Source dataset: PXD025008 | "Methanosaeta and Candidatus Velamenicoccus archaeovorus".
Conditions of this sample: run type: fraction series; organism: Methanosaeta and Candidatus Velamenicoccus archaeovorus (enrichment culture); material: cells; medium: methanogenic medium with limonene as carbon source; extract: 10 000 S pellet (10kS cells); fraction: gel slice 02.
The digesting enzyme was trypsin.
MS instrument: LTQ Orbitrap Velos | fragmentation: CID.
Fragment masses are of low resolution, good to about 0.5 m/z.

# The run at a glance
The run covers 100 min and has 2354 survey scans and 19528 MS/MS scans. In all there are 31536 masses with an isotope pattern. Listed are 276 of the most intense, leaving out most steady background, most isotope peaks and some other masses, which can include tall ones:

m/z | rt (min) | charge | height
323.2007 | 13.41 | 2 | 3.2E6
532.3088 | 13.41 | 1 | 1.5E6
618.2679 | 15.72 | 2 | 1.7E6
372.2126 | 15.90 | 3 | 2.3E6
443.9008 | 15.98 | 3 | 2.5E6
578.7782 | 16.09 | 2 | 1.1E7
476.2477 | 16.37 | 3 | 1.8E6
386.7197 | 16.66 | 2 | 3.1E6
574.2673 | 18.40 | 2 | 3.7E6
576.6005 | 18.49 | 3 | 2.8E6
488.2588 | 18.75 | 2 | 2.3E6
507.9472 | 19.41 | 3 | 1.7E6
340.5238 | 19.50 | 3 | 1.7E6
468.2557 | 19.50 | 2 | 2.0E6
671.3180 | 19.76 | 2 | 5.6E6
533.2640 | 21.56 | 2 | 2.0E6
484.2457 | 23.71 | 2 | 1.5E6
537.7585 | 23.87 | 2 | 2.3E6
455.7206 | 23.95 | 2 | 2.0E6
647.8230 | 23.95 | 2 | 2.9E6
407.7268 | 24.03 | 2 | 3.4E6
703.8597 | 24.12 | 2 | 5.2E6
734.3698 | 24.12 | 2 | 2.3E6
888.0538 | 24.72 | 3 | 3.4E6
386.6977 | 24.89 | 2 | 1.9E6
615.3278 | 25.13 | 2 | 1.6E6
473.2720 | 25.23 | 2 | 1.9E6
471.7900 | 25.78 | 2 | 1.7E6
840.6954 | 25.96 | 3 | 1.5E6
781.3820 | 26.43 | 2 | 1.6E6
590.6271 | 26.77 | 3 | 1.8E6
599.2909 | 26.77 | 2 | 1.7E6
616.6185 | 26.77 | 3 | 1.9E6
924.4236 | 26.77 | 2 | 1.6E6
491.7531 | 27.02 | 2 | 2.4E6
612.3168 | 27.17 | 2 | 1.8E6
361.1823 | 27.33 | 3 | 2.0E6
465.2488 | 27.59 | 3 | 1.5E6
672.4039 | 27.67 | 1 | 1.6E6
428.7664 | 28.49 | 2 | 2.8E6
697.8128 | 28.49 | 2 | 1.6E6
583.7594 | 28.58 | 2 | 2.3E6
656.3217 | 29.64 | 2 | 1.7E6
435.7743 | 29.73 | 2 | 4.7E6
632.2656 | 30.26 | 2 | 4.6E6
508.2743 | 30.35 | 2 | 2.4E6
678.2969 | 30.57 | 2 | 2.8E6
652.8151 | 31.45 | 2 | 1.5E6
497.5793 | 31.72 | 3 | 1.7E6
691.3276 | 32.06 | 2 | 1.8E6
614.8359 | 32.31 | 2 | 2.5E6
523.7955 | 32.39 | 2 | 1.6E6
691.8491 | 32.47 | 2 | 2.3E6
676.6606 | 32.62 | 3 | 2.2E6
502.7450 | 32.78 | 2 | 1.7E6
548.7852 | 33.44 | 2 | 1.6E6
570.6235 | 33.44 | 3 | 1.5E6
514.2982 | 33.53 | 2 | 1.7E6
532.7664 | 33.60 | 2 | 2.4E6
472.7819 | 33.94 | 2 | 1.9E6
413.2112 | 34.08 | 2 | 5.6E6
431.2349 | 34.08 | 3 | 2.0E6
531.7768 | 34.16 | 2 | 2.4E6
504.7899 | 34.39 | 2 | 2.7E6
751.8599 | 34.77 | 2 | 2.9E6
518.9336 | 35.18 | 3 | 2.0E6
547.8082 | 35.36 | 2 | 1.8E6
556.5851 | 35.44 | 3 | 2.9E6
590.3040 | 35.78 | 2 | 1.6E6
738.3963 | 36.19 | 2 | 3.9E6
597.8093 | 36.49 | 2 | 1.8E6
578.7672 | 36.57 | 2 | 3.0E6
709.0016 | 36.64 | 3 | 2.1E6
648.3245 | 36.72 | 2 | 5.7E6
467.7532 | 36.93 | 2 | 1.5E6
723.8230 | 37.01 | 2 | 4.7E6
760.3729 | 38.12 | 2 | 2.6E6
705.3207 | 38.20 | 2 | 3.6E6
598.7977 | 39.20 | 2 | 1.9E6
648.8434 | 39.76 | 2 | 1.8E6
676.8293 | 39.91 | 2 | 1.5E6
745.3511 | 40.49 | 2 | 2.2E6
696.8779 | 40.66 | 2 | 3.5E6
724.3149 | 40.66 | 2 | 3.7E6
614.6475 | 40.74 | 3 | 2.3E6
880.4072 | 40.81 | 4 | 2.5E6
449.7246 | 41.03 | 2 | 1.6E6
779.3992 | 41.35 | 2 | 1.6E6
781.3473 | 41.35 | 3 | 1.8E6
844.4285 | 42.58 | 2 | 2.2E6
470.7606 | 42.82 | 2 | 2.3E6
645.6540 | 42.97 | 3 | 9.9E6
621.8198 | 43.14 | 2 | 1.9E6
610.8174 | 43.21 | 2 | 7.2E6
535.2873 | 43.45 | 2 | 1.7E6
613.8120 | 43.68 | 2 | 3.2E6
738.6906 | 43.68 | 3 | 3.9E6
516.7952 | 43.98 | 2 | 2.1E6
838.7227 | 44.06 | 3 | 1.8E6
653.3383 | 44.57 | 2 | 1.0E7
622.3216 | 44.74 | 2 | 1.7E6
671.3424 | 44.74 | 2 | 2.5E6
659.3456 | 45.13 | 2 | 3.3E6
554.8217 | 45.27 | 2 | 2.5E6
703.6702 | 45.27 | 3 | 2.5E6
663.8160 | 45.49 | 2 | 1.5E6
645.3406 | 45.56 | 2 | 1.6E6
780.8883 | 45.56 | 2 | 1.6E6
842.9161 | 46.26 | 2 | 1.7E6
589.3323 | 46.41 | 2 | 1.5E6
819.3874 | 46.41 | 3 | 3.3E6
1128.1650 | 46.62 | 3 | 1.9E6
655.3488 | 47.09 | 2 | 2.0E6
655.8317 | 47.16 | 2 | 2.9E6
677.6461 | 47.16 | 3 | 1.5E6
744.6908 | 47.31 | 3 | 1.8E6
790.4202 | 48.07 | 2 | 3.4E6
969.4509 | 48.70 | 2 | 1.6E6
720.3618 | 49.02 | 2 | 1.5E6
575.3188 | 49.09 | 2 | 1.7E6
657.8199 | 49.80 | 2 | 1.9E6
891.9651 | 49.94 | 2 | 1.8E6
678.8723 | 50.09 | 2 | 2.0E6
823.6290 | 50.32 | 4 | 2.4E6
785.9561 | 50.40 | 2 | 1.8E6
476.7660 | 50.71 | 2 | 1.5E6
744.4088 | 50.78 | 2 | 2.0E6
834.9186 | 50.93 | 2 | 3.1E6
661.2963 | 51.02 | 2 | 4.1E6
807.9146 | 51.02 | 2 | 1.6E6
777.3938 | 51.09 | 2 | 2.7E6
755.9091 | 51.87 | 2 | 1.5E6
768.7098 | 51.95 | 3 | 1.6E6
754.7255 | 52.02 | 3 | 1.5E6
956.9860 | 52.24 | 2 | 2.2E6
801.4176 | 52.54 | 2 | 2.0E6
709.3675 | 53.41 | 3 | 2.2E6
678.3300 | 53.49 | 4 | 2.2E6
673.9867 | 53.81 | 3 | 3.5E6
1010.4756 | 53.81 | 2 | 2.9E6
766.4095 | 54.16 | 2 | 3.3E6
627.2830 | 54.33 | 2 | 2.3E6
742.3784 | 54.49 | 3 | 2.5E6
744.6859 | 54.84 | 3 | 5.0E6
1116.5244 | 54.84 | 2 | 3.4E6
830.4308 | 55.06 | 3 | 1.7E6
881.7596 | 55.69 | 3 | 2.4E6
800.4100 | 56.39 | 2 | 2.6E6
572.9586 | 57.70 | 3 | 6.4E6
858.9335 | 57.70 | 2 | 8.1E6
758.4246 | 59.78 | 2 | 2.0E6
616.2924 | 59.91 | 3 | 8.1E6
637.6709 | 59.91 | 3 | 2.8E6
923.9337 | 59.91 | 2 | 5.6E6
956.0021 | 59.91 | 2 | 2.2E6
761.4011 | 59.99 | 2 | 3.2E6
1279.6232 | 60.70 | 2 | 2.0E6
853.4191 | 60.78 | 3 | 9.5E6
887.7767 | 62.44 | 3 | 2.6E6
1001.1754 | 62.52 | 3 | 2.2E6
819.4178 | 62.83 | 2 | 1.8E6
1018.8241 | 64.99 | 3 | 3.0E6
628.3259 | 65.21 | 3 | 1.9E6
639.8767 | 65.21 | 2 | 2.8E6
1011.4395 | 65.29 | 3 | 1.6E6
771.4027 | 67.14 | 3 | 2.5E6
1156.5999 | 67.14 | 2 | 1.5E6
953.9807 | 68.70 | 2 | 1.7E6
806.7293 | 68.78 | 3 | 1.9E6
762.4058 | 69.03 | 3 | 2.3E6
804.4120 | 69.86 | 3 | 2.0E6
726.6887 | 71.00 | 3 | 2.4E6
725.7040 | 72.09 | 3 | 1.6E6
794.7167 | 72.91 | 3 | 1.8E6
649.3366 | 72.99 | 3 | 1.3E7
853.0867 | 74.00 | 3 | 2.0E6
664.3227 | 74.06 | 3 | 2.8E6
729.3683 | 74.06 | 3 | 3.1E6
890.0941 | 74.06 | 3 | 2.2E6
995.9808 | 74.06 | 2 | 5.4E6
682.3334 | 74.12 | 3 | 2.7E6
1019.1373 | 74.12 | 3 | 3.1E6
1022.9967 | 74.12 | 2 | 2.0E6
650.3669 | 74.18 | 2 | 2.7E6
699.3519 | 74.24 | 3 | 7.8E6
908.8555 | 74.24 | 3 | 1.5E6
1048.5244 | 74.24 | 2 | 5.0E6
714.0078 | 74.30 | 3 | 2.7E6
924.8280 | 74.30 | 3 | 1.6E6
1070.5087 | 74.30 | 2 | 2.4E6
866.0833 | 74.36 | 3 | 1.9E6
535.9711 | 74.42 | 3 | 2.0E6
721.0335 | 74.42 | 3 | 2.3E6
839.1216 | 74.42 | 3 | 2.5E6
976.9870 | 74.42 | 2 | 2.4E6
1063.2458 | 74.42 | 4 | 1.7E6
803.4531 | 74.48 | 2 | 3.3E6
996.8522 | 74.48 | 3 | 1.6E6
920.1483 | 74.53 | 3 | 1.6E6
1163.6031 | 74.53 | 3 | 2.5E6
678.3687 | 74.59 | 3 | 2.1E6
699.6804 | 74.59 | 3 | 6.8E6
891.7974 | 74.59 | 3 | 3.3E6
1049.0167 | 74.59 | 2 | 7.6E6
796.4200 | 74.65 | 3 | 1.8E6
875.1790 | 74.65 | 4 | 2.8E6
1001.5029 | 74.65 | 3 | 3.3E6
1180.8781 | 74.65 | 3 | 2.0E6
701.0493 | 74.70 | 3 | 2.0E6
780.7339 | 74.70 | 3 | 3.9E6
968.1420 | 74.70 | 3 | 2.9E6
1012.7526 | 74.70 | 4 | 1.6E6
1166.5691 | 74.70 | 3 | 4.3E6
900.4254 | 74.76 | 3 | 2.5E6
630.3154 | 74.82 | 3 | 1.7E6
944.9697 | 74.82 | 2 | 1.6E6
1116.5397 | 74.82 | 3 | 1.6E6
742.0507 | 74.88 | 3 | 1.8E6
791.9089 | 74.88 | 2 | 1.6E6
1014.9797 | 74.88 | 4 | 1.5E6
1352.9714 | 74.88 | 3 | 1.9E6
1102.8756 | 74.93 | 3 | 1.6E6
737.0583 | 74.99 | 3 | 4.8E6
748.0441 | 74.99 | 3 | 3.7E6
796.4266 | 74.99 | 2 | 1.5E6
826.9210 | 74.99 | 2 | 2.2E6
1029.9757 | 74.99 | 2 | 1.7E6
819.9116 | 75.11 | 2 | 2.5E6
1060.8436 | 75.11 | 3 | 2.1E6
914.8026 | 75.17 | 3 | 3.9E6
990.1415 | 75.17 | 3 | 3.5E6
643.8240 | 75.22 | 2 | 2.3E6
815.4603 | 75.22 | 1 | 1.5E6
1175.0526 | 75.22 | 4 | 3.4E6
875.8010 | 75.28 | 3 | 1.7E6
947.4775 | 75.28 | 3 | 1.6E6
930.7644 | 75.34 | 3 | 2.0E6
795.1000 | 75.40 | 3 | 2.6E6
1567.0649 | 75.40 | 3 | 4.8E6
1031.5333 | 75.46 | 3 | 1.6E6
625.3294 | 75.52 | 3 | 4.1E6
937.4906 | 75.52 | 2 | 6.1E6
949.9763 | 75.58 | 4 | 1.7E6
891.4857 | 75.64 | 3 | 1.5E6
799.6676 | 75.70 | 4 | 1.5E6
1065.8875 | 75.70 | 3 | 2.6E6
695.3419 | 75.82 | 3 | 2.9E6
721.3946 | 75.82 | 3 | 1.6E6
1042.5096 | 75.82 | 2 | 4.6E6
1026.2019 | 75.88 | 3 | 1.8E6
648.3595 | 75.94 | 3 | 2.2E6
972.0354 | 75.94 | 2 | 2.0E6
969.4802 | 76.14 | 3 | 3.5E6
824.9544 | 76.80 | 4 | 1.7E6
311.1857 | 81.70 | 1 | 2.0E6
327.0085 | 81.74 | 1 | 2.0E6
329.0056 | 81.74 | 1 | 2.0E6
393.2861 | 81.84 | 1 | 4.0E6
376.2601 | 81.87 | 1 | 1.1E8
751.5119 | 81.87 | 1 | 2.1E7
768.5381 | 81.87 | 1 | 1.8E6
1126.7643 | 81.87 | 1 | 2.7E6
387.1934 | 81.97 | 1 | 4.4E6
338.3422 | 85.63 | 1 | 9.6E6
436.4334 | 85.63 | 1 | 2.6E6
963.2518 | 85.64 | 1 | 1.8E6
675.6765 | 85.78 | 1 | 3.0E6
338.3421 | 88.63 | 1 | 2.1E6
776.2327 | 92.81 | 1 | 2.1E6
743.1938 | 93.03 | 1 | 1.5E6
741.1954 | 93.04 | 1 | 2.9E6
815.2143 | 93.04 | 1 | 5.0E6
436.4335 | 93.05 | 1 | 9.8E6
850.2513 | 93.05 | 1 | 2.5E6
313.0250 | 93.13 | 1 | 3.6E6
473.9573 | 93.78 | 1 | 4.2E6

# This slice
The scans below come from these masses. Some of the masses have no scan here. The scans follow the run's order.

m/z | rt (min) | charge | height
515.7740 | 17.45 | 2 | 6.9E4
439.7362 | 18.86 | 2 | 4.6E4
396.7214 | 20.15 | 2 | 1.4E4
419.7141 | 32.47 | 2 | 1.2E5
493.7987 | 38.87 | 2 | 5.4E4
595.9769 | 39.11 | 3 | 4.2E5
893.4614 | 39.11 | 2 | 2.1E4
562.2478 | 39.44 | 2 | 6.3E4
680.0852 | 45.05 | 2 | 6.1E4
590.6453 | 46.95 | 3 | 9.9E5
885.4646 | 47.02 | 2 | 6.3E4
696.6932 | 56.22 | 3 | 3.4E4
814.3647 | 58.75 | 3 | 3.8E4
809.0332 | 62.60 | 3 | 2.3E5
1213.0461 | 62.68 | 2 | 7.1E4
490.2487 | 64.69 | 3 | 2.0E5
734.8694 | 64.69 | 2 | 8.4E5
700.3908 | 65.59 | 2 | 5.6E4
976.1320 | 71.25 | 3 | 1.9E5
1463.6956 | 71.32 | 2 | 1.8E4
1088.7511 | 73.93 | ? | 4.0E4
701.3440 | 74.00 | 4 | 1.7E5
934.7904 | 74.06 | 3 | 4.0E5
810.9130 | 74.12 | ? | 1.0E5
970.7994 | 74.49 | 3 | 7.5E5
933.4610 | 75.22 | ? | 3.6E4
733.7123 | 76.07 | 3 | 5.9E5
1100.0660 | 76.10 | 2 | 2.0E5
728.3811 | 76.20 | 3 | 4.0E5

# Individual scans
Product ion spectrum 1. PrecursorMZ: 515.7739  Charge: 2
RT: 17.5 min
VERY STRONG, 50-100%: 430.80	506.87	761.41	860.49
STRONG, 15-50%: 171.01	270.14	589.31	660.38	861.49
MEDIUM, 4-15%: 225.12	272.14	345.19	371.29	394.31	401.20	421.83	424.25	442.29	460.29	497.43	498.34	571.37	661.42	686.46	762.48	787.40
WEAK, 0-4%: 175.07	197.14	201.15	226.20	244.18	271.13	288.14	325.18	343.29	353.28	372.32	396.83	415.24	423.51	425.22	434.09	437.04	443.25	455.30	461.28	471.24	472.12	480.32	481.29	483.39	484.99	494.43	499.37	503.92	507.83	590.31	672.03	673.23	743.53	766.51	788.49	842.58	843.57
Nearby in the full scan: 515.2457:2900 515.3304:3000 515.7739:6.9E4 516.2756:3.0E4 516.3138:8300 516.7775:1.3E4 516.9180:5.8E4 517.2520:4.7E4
Peak assignments: y2 +PK at 244.18, y3 +T at 345.19, y4 +D at 460.29, y5 +E at 589.31, y6 +A at 660.38, y7 +T at 761.41, y8 +V at 860.49, y8++ at 430.80, b2 +AV at 171.01, b3 +V at 270.14, b4 +T at 371.29, b5 +A at 442.29, b7 +ED at 686.46, b8 +T at 787.40, y8-H2O at 842.58, b4-H2O at 353.28, b5-H2O at 424.25, parent-H2O++ at 506.87, b4 iso1 at 372.32, b5-H2O iso1 at 425.22, y4 iso1 at 461.28, y5 iso1 at 590.31, y6 iso1 at 661.42, y7 iso1 at 762.48, b8 iso1 at 788.49, y8-H2O iso1 at 843.57, y8 iso1 at 861.49
Top hit: AVVTAEDTPK
P(correct): 99%
Alternatives: -

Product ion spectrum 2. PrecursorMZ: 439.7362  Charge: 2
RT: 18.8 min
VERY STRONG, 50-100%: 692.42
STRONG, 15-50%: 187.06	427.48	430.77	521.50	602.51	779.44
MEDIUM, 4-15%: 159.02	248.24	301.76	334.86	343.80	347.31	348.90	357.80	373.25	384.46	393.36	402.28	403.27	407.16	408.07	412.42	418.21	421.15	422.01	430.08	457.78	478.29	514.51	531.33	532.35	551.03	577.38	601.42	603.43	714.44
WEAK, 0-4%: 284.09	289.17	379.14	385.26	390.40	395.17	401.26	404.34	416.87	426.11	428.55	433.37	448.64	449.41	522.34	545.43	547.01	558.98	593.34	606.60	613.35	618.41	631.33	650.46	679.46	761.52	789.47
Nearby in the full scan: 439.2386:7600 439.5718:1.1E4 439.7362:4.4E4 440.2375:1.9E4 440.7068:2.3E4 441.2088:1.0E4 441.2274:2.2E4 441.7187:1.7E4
Peak assignments: y2 +TK at 248.24, y3 +V at 347.31, y4 +M at 478.29, y5 +V at 577.38, y6 +D at 692.42, y7 +S at 779.44, b2 +VS at 187.06, b4 +DV at 401.26, b6 +MV at 631.33, y7-H2O at 761.52, b3-H2O at 284.09, b6-H2O at 613.35, b7-H2O at 714.44, a2 at 159.02, a4 at 373.25, parent-H2O++ at 430.77
Top hit: VSDVMVTK
P(correct): 99%
Alternatives: -

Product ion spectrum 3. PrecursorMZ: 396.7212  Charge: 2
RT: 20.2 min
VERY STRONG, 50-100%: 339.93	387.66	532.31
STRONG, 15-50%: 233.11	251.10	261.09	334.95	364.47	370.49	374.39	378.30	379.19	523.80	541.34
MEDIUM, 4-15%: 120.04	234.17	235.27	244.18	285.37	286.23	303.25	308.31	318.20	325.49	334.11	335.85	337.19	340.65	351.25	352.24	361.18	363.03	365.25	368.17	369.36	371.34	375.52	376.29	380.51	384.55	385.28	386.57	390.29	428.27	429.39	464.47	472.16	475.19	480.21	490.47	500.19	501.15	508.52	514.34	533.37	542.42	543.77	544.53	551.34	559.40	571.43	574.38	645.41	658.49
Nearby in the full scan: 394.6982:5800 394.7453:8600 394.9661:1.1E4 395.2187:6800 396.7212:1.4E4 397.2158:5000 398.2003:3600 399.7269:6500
Peak assignments: y3 +GAR at 303.25, y4 +A at 374.39, y5 +T at 475.19, y6 +G at 532.31, y7 +L at 645.41, b2 +FL at 261.09, b3 +G at 318.20, y6-H2O at 514.34, b5-H2O at 472.16, a2 at 233.11, parent-H2O++ at 387.66, y4 iso1 at 375.52, y6 iso1 at 533.37
Top hit: FLGTAGAR
P(correct): 80%
Alternatives: -

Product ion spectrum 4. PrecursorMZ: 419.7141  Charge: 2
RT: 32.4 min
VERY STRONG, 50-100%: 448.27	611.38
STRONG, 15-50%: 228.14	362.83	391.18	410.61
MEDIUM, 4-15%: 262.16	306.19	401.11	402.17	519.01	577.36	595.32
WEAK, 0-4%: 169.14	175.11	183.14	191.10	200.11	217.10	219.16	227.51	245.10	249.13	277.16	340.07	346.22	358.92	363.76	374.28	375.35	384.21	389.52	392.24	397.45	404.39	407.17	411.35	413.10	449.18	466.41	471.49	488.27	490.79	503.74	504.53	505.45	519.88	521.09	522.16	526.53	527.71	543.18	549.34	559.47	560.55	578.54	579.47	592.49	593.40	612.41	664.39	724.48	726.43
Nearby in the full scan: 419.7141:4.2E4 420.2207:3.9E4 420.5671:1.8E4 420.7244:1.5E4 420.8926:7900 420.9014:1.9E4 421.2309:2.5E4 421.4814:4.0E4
Peak assignments: y1 +R at 175.11, y2 +S at 262.16, y3 +W at 448.27, y4 +Y at 611.38, y4++ at 306.19, y5++ +I at 362.83, b3 +GGI at 228.14, b4 +Y at 391.18, b5 +W at 577.36, b6 +S at 664.39, y2-NH3 at 245.10, y4-H2O at 593.40, a3 at 200.11, a5 at 549.34, parent-H2O++ at 410.61, b4 iso1 at 392.24, y3 iso1 at 449.18, b5 iso1 at 578.54, y4 iso1 at 612.41
Top hit: GGIYWSR
P(correct): 99%
Alternatives: -

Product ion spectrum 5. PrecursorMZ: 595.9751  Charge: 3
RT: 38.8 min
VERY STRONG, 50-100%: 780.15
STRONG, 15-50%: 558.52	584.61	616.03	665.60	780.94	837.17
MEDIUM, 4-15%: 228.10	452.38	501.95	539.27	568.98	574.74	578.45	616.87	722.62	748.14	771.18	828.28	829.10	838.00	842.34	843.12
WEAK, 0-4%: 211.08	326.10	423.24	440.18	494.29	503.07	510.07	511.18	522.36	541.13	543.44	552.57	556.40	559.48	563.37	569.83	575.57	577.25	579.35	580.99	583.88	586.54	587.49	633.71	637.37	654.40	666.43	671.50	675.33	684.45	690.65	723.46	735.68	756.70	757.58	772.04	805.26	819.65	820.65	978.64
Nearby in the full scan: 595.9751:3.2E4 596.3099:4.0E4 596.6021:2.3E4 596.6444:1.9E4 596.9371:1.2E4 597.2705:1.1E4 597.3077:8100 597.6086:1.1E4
Peak assignments: y8++ at 452.38, y9++ +V at 501.95, y11++ +DI at 616.03, y12++ +V at 665.60, y13++ +N at 722.62, y14++ +D at 780.15, y15++ +N at 837.17, b2 +LN at 228.10, b4-NH3 at 440.18, b5-NH3 at 539.27, y10++ or y15+++ at 558.52
Top hit: LNDNVDIVGM(ox)RPEIGK
P(correct): 99%
Alternatives: -

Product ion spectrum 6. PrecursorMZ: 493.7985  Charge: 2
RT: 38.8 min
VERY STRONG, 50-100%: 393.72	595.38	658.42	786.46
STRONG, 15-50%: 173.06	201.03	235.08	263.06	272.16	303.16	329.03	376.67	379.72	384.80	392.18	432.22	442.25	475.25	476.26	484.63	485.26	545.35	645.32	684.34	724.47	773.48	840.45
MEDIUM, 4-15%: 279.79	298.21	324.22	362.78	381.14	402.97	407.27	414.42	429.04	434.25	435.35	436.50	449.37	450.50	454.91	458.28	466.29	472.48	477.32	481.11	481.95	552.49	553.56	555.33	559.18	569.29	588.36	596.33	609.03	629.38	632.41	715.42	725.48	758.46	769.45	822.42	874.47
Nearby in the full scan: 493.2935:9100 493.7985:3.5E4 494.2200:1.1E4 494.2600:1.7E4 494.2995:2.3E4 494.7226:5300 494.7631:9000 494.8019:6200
Peak assignments: y3 +GVK at 303.16, y4 +E at 432.22, y5 +I at 545.35, y6 +I at 658.42, y7 +Q at 786.46, y7++ at 393.72, y8++ +L at 450.50, b2 +SL at 201.03, b3 +Q at 329.03, b4 +I at 442.25, b5 +I at 555.33, b6 +E at 684.34, b8 +GV at 840.45, y7-NH3 at 769.45, b8-H2O at 822.42, a2 at 173.06, parent-H2O++ at 484.63
Top hit: SLQIIEGVK
P(correct): 99%
Alternatives: -

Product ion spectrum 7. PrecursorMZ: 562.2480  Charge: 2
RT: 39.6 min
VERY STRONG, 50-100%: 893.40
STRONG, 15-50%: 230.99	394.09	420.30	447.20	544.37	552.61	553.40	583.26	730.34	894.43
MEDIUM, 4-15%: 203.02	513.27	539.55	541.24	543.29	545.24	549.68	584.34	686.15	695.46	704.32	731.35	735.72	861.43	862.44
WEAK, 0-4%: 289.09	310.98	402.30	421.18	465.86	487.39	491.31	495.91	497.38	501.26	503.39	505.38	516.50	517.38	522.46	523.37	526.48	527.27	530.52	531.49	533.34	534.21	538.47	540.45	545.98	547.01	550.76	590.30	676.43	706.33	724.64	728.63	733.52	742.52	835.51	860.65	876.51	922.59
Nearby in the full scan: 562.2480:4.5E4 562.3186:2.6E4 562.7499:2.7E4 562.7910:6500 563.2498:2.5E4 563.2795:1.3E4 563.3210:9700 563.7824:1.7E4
Peak assignments: y2 +NR at 289.09, y3 +M at 420.30, y4 +Y at 583.26, y5 +F at 730.34, y6 +Y at 893.40, y6++ at 447.20, b2 +TE at 230.99, b3 +Y at 394.09, b4 +F at 541.24, b5 +Y at 704.32, y3-H2O at 402.30, a2 at 203.02, a4 at 513.27, parent-H2O++ at 553.40, y3 iso1 at 421.18, y4 iso1 at 584.34, y5 iso1 at 731.35, y6 iso1 at 894.43
Top hit: TEYFYMNR
P(correct): 99%
Alternatives: -

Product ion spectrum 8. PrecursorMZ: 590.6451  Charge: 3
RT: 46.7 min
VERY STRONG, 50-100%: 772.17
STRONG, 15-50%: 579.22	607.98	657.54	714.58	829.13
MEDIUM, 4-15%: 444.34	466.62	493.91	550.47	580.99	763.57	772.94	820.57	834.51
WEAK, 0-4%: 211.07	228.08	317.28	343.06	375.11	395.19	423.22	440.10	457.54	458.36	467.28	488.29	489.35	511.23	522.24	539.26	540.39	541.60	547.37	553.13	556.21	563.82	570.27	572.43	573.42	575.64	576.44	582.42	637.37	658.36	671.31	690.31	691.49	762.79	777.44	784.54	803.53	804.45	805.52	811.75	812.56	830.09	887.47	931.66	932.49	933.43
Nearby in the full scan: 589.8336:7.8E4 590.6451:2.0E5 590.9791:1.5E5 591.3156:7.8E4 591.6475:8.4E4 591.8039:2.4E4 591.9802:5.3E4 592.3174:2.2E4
Compared with scan 5, the neutral mass is about 15.99 Da lighter. Recurring here: that scan's b2. Shifted by that mass, divided by the ion's charge: that scan's y8++ to 444.34, y9++ to 493.91, y11++ to 607.98, y12++ to 657.54, y13++ to 714.58.
Peak assignments: y8++ at 444.34, y9++ +V at 493.91, y10++ +I at 550.47, y11++ +D at 607.98, y12++ +V at 657.54, y13++ +N at 714.58, y14++ +D at 772.17, y15++ +N at 829.13, y15+++ at 553.13, b2 +LN at 228.08, b5 +DNV at 556.21, b4-NH3 at 440.10, b5-NH3 at 539.26, b15-H2O++ at 803.53, b5-NH3 iso1 at 540.39
Top hit: LNDNVDIVGMRPEIGK
P(correct): 99%
Alternatives: -

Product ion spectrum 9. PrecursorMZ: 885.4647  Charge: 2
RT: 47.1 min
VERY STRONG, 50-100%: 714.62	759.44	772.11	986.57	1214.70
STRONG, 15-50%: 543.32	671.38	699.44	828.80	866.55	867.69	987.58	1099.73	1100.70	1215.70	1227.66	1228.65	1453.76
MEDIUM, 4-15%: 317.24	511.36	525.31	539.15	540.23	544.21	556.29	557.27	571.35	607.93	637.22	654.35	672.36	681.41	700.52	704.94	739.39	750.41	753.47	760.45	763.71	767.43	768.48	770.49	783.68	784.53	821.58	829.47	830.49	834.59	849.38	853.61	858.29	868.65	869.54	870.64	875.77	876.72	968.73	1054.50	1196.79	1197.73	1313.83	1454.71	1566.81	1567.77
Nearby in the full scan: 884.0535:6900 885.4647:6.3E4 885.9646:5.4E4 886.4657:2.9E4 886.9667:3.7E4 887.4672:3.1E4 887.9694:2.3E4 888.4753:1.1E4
The same neutral mass as scan 8, at another charge and at about the same time. The peaks in common include scan 8's b5, y11++, y13++ and y14++.
Peak assignments: y3 +IGK at 317.24, y5 +PE at 543.32, y6 +R at 699.44, y7 +M at 830.49, y9 +VG at 986.57, y10 +I at 1099.73, y11 +D at 1214.70, y11++ at 607.93, y12 +V at 1313.83, y13++ +N at 714.62, y14++ +D at 772.11, b5 at 556.29, b6 +D at 671.38, b7 +I at 784.53, b11 at 1227.66, b13 +PE at 1453.76, b14 +I at 1566.81, y5-H2O at 525.31, y6-H2O at 681.41, y11-H2O at 1196.79, b5-NH3 at 539.15, b6-NH3 at 654.35, b7-NH3 at 767.43, b8-NH3 at 866.55, b10-NH3 at 1054.50, parent-H2O++ at 876.72, y5 iso1 at 544.21, b6 iso1 at 672.36, y6 iso1 at 700.52, b7-NH3 iso1 at 768.48, y9 iso1 at 987.58, y10 iso1 at 1100.70, y11 iso1 at 1215.70, b11 iso1 at 1228.65, b13 iso1 at 1454.71, b14 iso1 at 1567.77
Top hit: LNDNVDIVGMRPEIGK
P(correct): 99%
Alternatives: -

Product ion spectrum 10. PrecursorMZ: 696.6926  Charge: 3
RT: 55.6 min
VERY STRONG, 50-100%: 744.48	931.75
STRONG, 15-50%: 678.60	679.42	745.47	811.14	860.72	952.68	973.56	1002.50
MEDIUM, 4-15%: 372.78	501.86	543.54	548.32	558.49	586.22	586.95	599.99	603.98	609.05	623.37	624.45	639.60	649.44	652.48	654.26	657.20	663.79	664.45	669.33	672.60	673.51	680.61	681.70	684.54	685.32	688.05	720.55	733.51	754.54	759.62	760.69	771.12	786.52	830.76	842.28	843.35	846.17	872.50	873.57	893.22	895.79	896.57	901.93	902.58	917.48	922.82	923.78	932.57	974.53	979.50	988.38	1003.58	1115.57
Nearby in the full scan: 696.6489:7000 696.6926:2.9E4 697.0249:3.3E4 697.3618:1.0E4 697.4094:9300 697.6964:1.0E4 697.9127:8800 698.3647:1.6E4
Peak assignments: y6 at 744.48, y6++ at 372.78, y7 +Q at 872.50, y8 +T at 973.56, y13++ at 720.55, y14++ +T at 771.12, y16++ +FD at 901.93, b5 at 548.32, b6 +T at 649.44, b10 at 1002.50, b10++ at 501.86, b11 +I at 1115.57, b11++ at 558.49, b12++ +T at 609.05, b12-H2O++ at 599.99, b17++ or y16-H2O++ at 893.22, y6 iso1 at 745.47, y7 iso1 at 873.57, y8 iso1 at 974.53, b10 iso1 at 1003.58
Top hit: TAIFDTPQGAITQPLETER
P(correct): 90%
Alternatives: -

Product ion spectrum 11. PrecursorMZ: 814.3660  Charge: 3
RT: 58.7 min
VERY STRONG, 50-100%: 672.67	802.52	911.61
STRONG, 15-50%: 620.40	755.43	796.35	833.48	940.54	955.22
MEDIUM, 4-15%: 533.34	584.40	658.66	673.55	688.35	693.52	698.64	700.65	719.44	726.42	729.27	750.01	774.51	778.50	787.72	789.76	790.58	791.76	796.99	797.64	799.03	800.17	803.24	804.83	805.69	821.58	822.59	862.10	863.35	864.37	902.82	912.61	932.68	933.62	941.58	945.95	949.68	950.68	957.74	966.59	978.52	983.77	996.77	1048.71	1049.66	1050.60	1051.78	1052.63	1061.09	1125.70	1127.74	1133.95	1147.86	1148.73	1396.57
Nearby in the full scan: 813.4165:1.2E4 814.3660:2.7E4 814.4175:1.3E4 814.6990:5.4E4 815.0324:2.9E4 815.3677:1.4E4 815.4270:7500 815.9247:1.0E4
Peak assignments: y4 at 533.34, y5 +S at 620.40, y6 +V at 719.44, y7 +N at 833.48, y8 +V at 932.68, b8 at 978.52, b12 at 1396.57, b13++ +I at 755.43, b14++ +V at 804.83, b15++ +N at 862.10, b16++ +V at 911.61, b17++ +S at 955.22, b20++ +TEQ at 1133.95, b17-H2O++ at 945.95, b19-H2O++ at 1061.09, a6 at 688.35, b7 or y15++ at 863.35, y8 iso1 at 933.62
Top hit: INEDMLM(ox)DESSDIVNVSTEQR
P(correct): 65%
Alternatives: INEDM(ox)LMDESSDIVNVSTEQR (prob. 25%)

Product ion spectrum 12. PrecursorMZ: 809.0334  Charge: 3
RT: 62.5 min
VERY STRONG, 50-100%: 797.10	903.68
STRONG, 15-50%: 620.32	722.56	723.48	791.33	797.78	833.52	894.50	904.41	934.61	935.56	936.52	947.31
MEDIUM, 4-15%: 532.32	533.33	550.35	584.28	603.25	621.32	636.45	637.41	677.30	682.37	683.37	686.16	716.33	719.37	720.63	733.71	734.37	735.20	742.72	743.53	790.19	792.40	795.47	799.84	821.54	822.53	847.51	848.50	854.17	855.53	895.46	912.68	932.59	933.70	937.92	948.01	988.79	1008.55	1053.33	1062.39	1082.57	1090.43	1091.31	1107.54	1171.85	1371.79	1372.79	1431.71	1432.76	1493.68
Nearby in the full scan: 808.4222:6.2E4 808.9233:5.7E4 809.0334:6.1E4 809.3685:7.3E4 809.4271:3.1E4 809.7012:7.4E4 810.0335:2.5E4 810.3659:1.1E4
Peak assignments: y4 at 533.33, y5 +S at 620.32, y6 +V at 719.37, y7 +N at 833.52, y8 +V at 932.59, y14++ at 790.19, y15++ +M at 855.53, b6 at 716.33, b7 +M at 847.51, b13 at 1493.68, b14++ +V at 797.10, b15++ +N at 854.17, b16++ +V at 903.68, b17++ +S at 947.31, y13-H2O++ at 723.48, b16-H2O++ at 894.50, b9 or y19-NH3++ at 1091.31, y5 iso1 at 621.32, y8 iso1 at 933.70
Top hit: INEDMLMDESSDIVNVSTEQR
P(correct): 90%
Alternatives: -

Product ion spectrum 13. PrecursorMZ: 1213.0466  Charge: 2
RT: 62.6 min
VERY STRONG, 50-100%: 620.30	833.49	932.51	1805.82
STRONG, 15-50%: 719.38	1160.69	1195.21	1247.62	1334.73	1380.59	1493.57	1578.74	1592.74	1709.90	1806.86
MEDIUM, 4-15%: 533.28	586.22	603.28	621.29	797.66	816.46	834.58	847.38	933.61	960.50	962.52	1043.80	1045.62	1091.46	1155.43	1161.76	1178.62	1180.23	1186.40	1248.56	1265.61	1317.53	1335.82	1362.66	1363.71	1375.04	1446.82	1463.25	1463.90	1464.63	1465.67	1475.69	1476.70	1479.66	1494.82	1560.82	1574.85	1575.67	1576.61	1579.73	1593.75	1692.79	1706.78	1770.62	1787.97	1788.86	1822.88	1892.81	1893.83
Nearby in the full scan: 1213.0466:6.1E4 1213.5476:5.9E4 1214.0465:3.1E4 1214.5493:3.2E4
The same neutral mass as scan 12, in a different charge state and at about the same time. The peaks in common include scan 12's b7, b13, y4, y5, y6, y7 and y8.
Peak assignments: y4 at 533.28, y5 +S at 620.30, y6 +V at 719.38, y7 +N at 833.49, y8 +V at 932.51, y9 +I at 1045.62, y10 +D at 1160.69, y11 +S at 1247.62, y12 +S at 1334.73, y13 +E at 1463.90, y14 +D at 1578.74, y15 +M at 1709.90, y16 +L at 1822.88, b5 at 603.28, b7 +LM at 847.38, b8 +D at 962.52, b9 +E at 1091.46, b10 +S at 1178.62, b11 +S at 1265.61, b12 +D at 1380.59, b13 +I at 1493.57, b14 +V at 1592.74, b15 +N at 1706.78, b16 +V at 1805.82, b17 +S at 1892.81, y7-NH3 at 816.46, y13-NH3 at 1446.82, y14-H2O at 1560.82, y15-NH3 at 1692.79, b5-NH3 at 586.22, b12-H2O at 1362.66, b13-H2O at 1475.69, b13-NH3 at 1476.70, b14-H2O at 1574.85, b14-NH3 at 1575.67, b16-H2O at 1787.97, a13 at 1465.67, y5 iso1 at 621.29, y7 iso1 at 834.58, y8 iso1 at 933.61, y10 iso1 at 1161.76, y12 iso1 at 1335.82, b14-NH3 iso1 at 1576.61, y14 iso1 at 1579.73, b14 iso1 at 1593.75, b16 iso1 at 1806.86, b17 iso1 at 1893.83
Top hit: INEDMLMDESSDIVNVSTEQR
P(correct): 99%
Alternatives: -

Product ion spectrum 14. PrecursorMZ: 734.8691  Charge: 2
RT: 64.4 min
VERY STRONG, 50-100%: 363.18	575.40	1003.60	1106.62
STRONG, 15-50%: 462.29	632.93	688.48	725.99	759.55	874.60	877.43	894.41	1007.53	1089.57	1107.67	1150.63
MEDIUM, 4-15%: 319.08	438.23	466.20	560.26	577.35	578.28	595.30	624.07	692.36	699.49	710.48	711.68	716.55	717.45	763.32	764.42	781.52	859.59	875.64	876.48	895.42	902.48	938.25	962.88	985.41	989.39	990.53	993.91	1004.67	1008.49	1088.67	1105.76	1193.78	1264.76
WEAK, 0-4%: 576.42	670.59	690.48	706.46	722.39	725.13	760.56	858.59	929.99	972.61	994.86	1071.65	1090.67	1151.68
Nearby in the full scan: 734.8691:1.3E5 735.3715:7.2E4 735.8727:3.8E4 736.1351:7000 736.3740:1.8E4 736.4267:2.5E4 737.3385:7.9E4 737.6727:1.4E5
Peak assignments: y3 +SEK at 363.18, y4 +V at 462.29, y5 +L at 575.40, y6 +I at 688.48, y7 +A at 759.55, y8 +D at 874.60, y9 +E at 1003.60, y10 +F at 1150.63, y11 +N at 1264.76, y11++ at 632.93, y12++ +F at 706.46, b3 +GFN at 319.08, b4 +F at 466.20, b5 +E at 595.30, b6 +D at 710.48, b7 +A at 781.52, b8 +I at 894.41, b9 +L at 1007.53, b10 +V at 1106.62, b11 +S at 1193.78, b5-H2O at 577.35, b5-NH3 at 578.28, b6-H2O at 692.36, b7-H2O at 763.32, b7-NH3 at 764.42, b8-H2O at 876.48, b8-NH3 at 877.43, b9-NH3 at 990.53, b10-H2O at 1088.67, b10-NH3 at 1089.57, a4 at 438.23, parent-H2O++ at 725.99, y5 iso1 at 576.42, y7 iso1 at 760.56, y8 iso1 at 875.64, b8 iso1 at 895.42, y9 iso1 at 1004.67, b9 iso1 at 1008.49, b10-NH3 iso1 at 1090.67, b10 iso1 at 1107.67, y10 iso1 at 1151.68
Top hit: GFNFEDAILVSEK
P(correct): 99%
Alternatives: -

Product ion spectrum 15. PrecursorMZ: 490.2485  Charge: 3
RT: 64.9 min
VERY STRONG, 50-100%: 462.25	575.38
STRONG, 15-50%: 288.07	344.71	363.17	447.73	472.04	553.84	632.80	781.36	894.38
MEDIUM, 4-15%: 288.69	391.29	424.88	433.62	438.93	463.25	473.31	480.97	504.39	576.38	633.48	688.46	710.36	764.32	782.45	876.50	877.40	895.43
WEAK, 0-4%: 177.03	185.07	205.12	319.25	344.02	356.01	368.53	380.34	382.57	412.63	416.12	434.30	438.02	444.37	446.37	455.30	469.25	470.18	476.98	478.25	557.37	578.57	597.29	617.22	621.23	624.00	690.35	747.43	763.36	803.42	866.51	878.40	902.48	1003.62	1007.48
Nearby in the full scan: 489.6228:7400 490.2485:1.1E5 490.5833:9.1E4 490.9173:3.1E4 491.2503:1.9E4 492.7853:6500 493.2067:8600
The same neutral mass as scan 14, at another charge and at about the same time. Shared peaks include scan 14's b8, b9, y3, y4, y5, y6, y9 and y11++.
Peak assignments: y3 +SEK at 363.17, y4 +V at 462.25, y5 +L at 575.38, y6 +I at 688.46, y6++ at 344.71, y7++ +A at 380.34, y9 +ED at 1003.62, y11++ +NF at 632.80, b2 +GF at 205.12, b3 +N at 319.25, b6 +FED at 710.36, b7 +A at 781.36, b7++ at 391.29, b8 +I at 894.38, b8++ at 447.73, b9 +L at 1007.48, b9++ at 504.39, b10++ +V at 553.84, b11++ +S at 597.29, y5-H2O at 557.37, b7-H2O at 763.36, b7-NH3 at 764.32, b8-H2O at 876.50, b8-H2O++ at 438.93, a2 at 177.03, y4 iso1 at 463.25, y5 iso1 at 576.38, b7 iso1 at 782.45, b8 iso1 at 895.43
Top hit: GFNFEDAILVSEK
P(correct): 99%
Alternatives: -

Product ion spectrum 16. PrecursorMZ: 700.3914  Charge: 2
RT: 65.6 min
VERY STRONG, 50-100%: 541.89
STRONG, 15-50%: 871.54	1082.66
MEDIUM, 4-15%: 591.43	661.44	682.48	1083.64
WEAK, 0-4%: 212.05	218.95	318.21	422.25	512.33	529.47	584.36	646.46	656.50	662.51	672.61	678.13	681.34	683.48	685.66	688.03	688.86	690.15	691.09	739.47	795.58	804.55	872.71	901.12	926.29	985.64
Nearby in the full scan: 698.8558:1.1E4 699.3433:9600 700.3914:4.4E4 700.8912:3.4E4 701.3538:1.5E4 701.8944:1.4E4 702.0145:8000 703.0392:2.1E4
Peak assignments: y5 at 661.44, y7 +PL at 871.54, y9 +PN at 1082.66, y9++ at 541.89, y10++ +V at 591.43, b3 +AFV at 318.21, b7 at 739.47, y5 iso1 at 662.51, y7 iso1 at 872.71, y9 iso1 at 1083.64
Top hit: AFVPNPLPFEIR
P(correct): 90%
Alternatives: -

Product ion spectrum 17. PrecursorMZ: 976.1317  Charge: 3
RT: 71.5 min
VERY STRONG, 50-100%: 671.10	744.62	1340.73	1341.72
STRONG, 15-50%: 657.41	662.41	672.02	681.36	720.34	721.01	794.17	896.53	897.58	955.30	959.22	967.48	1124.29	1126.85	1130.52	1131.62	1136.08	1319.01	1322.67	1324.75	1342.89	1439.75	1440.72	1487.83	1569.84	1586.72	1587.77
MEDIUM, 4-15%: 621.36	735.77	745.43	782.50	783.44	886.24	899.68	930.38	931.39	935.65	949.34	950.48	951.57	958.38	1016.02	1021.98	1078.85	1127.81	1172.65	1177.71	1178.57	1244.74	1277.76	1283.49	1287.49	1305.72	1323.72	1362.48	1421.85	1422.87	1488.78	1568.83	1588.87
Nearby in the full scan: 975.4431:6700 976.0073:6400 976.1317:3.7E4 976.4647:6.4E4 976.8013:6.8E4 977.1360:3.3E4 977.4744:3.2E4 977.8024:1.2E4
Peak assignments: y6 at 681.36, y7 +T at 782.50, y8 +N at 896.53, y9 +A at 967.48, y10 +Y at 1130.52, y12 +PI at 1340.73, y13 +F at 1487.83, y13++ at 744.62, y19++ at 1078.85, b6 at 657.41, b11 at 1177.71, b13 +YV at 1439.75, b13++ at 720.34, b18++ at 1016.02, b23++ at 1319.01, b24++ +S at 1362.48, y12++ or b12++ at 671.10, y14++ or b14++ at 794.17, b12-H2O or y12-H2O at 1322.67, b14-H2O or y14-H2O at 1568.83, b14 or y14 at 1586.72, y10 iso1 at 1131.62, b11 iso1 at 1178.57, y12 iso1 at 1341.72, b13 iso1 at 1440.72, y13 iso1 at 1488.78
Top hit: ELITTVNDSGM(ox)YVFPIYANTDFQSGK
P(correct): 99%
Alternatives: -

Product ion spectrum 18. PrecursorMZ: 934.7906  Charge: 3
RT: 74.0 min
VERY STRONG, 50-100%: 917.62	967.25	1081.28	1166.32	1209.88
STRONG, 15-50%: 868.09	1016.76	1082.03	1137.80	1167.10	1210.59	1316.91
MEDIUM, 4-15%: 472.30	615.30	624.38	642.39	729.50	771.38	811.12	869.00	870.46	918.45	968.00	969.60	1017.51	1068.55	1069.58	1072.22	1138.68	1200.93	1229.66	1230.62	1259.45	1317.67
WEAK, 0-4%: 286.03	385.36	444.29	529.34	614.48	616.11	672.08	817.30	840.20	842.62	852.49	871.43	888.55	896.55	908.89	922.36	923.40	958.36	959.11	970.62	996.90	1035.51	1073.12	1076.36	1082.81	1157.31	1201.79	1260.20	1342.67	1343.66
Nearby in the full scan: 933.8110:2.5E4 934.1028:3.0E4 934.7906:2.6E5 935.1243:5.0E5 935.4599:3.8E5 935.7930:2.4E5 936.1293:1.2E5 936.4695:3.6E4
Peak assignments: y6 at 817.30, y7 +A at 888.55, y10 +PED at 1229.66, y10++ at 615.30, y11 +L at 1342.67, y12++ +D at 729.50, y13++ +Y at 811.12, y14++ +N at 868.09, y15++ +V at 917.62, y16++ +V at 967.25, y17++ +V at 1016.76, y18++ +E at 1081.28, y19++ +I at 1137.80, y20++ +G at 1166.32, y21++ +S at 1209.88, y23++ +DV at 1316.91, b4 at 385.36, b5 +S at 472.30, b6 +G at 529.34, b7 +I at 642.39, b8 +E at 771.38, b9 +V at 870.46, b10 +V at 969.60, b11 +V at 1068.55, y18-H2O++ at 1072.22, b7-H2O at 624.38, b9-H2O at 852.49, a5 at 444.29, b10 iso1 at 970.62, b11 iso1 at 1069.58, y10 iso1 at 1230.62, y11 iso1 at 1343.66
Top hit: GIDVSGIEVVVNYDLPEDAENYVHR
P(correct): 99%
Alternatives: -

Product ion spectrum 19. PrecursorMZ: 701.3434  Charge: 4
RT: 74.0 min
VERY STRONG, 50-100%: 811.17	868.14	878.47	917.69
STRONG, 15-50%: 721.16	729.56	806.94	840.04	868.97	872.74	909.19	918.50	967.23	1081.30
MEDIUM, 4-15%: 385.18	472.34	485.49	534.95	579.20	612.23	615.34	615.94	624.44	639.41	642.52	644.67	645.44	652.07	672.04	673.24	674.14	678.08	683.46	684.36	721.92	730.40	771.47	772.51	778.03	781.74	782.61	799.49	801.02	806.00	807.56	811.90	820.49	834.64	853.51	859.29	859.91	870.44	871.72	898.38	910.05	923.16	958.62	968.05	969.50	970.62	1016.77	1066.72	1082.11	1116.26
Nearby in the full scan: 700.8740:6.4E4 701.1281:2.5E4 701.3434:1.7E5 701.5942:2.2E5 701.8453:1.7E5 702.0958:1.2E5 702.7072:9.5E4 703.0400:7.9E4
The same neutral mass as scan 18, at another charge and at about the same time. Recurring here: scan 18's b10, y12++, y13++, y14++, y15++, y16++, y17++ and y18++.
Peak assignments: y12++ at 729.56, y13++ +Y at 811.17, y14++ +N at 868.14, y15++ +V at 917.69, y15+++ at 612.23, y16++ +V at 967.23, y17++ +V at 1016.77, y18++ +E at 1081.30, y20+++ +GI at 778.03, y21+++ +S at 806.94, y22+++ +V at 840.04, y23+++ +D at 878.47, b4 at 385.18, b5 +S at 472.34, b7 +GI at 642.52, b8 +E at 771.47, b9 +V at 870.44, b10 +V at 969.50, y18+++ or y12-NH3++ at 721.16, b10 iso1 at 970.62
Top hit: GIDVSGIEVVVNYDLPEDAENYVHR
P(correct): 99%
Alternatives: -

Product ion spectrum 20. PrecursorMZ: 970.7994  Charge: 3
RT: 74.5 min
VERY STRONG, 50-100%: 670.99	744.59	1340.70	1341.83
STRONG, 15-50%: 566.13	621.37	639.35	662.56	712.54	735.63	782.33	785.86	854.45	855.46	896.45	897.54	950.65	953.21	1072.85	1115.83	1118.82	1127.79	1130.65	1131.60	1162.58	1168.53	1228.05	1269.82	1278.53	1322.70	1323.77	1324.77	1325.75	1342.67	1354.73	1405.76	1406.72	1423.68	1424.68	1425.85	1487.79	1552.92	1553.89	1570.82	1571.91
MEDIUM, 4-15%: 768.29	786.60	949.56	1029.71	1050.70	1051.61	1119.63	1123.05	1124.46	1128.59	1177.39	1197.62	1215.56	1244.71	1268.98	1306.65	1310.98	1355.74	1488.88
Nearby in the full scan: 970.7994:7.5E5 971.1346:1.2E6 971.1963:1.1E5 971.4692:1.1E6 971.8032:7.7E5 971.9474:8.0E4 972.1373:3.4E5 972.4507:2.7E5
Against scan 17, the neutral mass is about 16.00 Da lighter. The peaks in common include scan 17's y7, y8, y10, y12, y13 and y13++. Moved by the same mass, divided by the ion's charge: that scan's b13 to 1423.68, b13++ to 712.54, b23++ to 1310.98.
Peak assignments: y7 at 782.33, y8 +N at 896.45, y10 +YA at 1130.65, y12 +PI at 1340.70, y12++ at 670.99, y13 +F at 1487.79, y13++ at 744.59, y20++ at 1127.79, y21++ +V at 1177.39, b12 at 1324.77, b13 +V at 1423.68, b13++ at 712.54, b14 +F at 1570.82, b14++ at 785.86, b20++ at 1115.83, b23++ +DFQ at 1310.98, y12-H2O at 1322.70, b12-H2O at 1306.65, y8 iso1 at 897.54, y10 iso1 at 1131.60, b12 iso1 at 1325.75, y12 iso1 at 1341.83, b13 iso1 at 1424.68, y13 iso1 at 1488.88, b14 iso1 at 1571.91
Top hit: ELITTVNDSGMYVFPIYANTDFQSGK
P(correct): 90%
Alternatives: -

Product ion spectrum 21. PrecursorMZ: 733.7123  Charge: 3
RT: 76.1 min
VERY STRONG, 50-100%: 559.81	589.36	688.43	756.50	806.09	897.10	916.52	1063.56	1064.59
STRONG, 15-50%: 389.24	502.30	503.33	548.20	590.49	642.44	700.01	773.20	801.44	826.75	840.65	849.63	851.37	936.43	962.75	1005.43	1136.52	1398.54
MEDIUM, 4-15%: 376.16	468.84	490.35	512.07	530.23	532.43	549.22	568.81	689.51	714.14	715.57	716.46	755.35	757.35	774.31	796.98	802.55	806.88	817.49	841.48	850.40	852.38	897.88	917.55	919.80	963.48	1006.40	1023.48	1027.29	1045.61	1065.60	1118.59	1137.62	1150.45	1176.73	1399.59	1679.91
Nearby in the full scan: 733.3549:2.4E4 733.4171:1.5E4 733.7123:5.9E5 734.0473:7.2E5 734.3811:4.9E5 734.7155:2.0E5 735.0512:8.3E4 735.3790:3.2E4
Peak assignments: y3 +LEK at 389.24, y4 +I at 502.30, y5 +S at 589.36, y6 +V at 688.43, y7 +I at 801.44, y8 +D at 916.52, y9 +F at 1063.56, y9++ at 532.43, y10 +I at 1176.73, y12++ +YS at 714.14, y14++ +PQ at 826.75, b3 +M(ox)ID at 376.16, b5 +AT at 548.20, b7 +PQ at 773.20, b8 +Y at 936.43, b8++ at 468.84, b9 +S at 1023.48, b9++ at 512.07, b10 +I at 1136.52, b10++ at 568.81, b11++ +F at 642.44, b12 +D at 1398.54, b12++ at 700.01, b13++ +I at 756.50, b14++ +V at 806.09, b15++ +S at 849.63, b17++ +IL at 962.75, b18++ +E at 1027.29, y9-H2O at 1045.61, y14-H2O++ at 817.49, b5-H2O at 530.23, b7-H2O at 755.35, b9-H2O at 1005.43, b9-H2O++ at 503.33, b10-H2O at 1118.59, b10-H2O++ at 559.81, b14-H2O++ at 796.98, b15-H2O at 1679.91, b15-H2O++ at 840.65, b16-H2O++ at 897.10, b5 iso1 at 549.22, y5 iso1 at 590.49, y6 iso1 at 689.51, b7 iso1 at 774.31, y7 iso1 at 802.55, y8 iso1 at 917.55, b9-H2O iso1 at 1006.40, y9 iso1 at 1064.59, b10 iso1 at 1137.62, b12 iso1 at 1399.59
Top hit: M(ox)IDATPQYSIFDIVSILEK
P(correct): 99%
Alternatives: -

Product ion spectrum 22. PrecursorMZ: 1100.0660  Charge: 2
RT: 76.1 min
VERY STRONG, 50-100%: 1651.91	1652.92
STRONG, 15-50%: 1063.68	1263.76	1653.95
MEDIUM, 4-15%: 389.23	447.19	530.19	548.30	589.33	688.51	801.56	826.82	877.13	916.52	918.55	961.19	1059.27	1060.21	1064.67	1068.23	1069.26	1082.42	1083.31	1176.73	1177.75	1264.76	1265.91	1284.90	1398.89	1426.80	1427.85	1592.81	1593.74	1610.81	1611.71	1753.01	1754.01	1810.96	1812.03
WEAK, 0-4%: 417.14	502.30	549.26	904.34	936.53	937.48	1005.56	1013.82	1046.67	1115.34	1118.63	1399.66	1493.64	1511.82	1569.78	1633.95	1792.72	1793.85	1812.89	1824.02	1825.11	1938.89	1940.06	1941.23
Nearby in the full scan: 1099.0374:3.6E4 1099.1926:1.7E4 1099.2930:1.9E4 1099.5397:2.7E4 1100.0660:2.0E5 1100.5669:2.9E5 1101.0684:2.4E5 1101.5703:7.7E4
The same neutral mass as scan 21, in a different charge state and at about the same time. Shared peaks include that scan's y4, y5, y6, y7, y8, y9, y10 and y14++.
Peak assignments: y3 +LEK at 389.23, y4 +I at 502.30, y5 +S at 589.33, y6 +V at 688.51, y7 +I at 801.56, y8 +D at 916.52, y9 +F at 1063.68, y10 +I at 1176.73, y11 +S at 1263.76, y12 +Y at 1426.80, y14 +PQ at 1651.91, y14++ at 826.82, y15 +T at 1753.01, y15++ at 877.13, y16 +A at 1824.02, y17 +D at 1938.89, b4 at 447.19, b5 +T at 548.30, b8 +PQY at 936.53, b13 at 1511.82, b14 +V at 1610.81, b16 +SI at 1810.96, y9-NH3 at 1046.67, y14-H2O at 1633.95, b5-H2O at 530.19, b8-H2O at 918.55, b9-H2O at 1005.56, b10-H2O at 1118.63, b13-H2O at 1493.64, b14-H2O at 1592.81, b5 iso1 at 549.26, y9 iso1 at 1064.67, y10 iso1 at 1177.75, y11 iso1 at 1264.76, y12 iso1 at 1427.85, b14 iso1 at 1611.71, y14 iso1 at 1652.92, y15 iso1 at 1754.01, b16 iso1 at 1812.03, y16 iso1 at 1825.11, y17 iso1 at 1940.06
Top hit: M(ox)IDATPQYSIFDIVSILEK
P(correct): 99%
Alternatives: -

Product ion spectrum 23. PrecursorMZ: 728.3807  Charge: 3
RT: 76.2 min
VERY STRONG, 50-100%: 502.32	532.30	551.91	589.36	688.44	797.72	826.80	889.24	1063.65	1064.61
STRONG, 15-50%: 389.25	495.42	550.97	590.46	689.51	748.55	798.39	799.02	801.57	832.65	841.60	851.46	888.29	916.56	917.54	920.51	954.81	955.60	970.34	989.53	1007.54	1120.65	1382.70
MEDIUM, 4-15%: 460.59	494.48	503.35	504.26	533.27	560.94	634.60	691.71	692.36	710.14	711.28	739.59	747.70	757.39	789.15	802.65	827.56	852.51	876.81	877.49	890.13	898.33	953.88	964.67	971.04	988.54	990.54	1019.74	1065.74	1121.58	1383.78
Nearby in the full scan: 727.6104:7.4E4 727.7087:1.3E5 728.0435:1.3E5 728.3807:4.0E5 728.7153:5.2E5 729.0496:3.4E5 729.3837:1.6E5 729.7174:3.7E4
Relative to scan 21, the neutral mass is about 15.99 Da lighter. Recurring here: scan 21's y3, y4, y5, y6, y7, y8, y9 and y14++. Shifted by that mass, divided by the ion's charge: scan 21's b7 to 757.39, b8 to 920.51, b9 to 1007.54, b10 to 1120.65, b10++ to 560.94.
Peak assignments: y3 +LEK at 389.25, y4 +I at 502.32, y5 +S at 589.36, y6 +V at 688.44, y7 +I at 801.57, y8 +D at 916.56, y9 +F at 1063.65, y14++ at 826.80, y17++ +DAT at 970.34, b7 at 757.39, b8 +Y at 920.51, b9 +S at 1007.54, b10 +I at 1120.65, b10++ at 560.94, b11++ +F at 634.60, b12 +D at 1382.70, b12++ at 691.71, b13++ +I at 748.55, b14++ +V at 797.72, b15++ +S at 841.60, b16++ +I at 898.33, b17++ +L at 954.81, b9-H2O++ at 495.42, b10-H2O++ at 551.91, b13-H2O++ at 739.59, b14-H2O++ at 789.15, b15-H2O++ at 832.65, b16-H2O++ at 889.24, b9++ or a5 at 504.26, b5 or y9++ at 532.30, y4 iso1 at 503.35, y5 iso1 at 590.46, y6 iso1 at 689.51, y7 iso1 at 802.65, y8 iso1 at 917.54, y9 iso1 at 1064.61, b10 iso1 at 1121.58, b12 iso1 at 1383.78
Top hit: MIDATPQYSIFDIVSILEK
P(correct): 99%
Alternatives: -

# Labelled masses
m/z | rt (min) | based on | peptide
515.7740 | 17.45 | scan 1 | AVVTAEDTPK
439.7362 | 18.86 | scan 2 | VSDVMVTK
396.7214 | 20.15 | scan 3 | FLGTAGAR (uncertain)
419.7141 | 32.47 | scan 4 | GGIYWSR
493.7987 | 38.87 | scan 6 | SLQIIEGVK
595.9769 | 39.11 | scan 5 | LNDNVDIVGM(ox)RPEIGK
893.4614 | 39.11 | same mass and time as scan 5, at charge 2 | LNDNVDIVGM(ox)RPEIGK
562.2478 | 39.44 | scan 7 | TEYFYMNR
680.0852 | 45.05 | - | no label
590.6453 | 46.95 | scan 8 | LNDNVDIVGMRPEIGK
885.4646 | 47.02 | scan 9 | LNDNVDIVGMRPEIGK
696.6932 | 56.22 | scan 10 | TAIFDTPQGAITQPLETER
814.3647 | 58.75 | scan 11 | INEDMLM(ox)DESSDIVNVSTEQR (site uncertain)
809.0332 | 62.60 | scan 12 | INEDMLMDESSDIVNVSTEQR
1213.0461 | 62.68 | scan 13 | INEDMLMDESSDIVNVSTEQR
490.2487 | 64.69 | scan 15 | GFNFEDAILVSEK
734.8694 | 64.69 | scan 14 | GFNFEDAILVSEK
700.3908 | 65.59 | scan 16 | AFVPNPLPFEIR
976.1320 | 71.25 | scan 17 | ELITTVNDSGM(ox)YVFPIYANTDFQSGK
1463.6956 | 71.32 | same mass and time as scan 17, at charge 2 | ELITTVNDSGM(ox)YVFPIYANTDFQSGK
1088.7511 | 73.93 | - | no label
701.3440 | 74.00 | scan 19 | GIDVSGIEVVVNYDLPEDAENYVHR
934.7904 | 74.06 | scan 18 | GIDVSGIEVVVNYDLPEDAENYVHR
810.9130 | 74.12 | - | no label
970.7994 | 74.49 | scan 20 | ELITTVNDSGMYVFPIYANTDFQSGK
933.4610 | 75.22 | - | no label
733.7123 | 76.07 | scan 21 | M(ox)IDATPQYSIFDIVSILEK
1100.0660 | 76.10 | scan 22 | M(ox)IDATPQYSIFDIVSILEK
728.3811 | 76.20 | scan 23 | MIDATPQYSIFDIVSILEK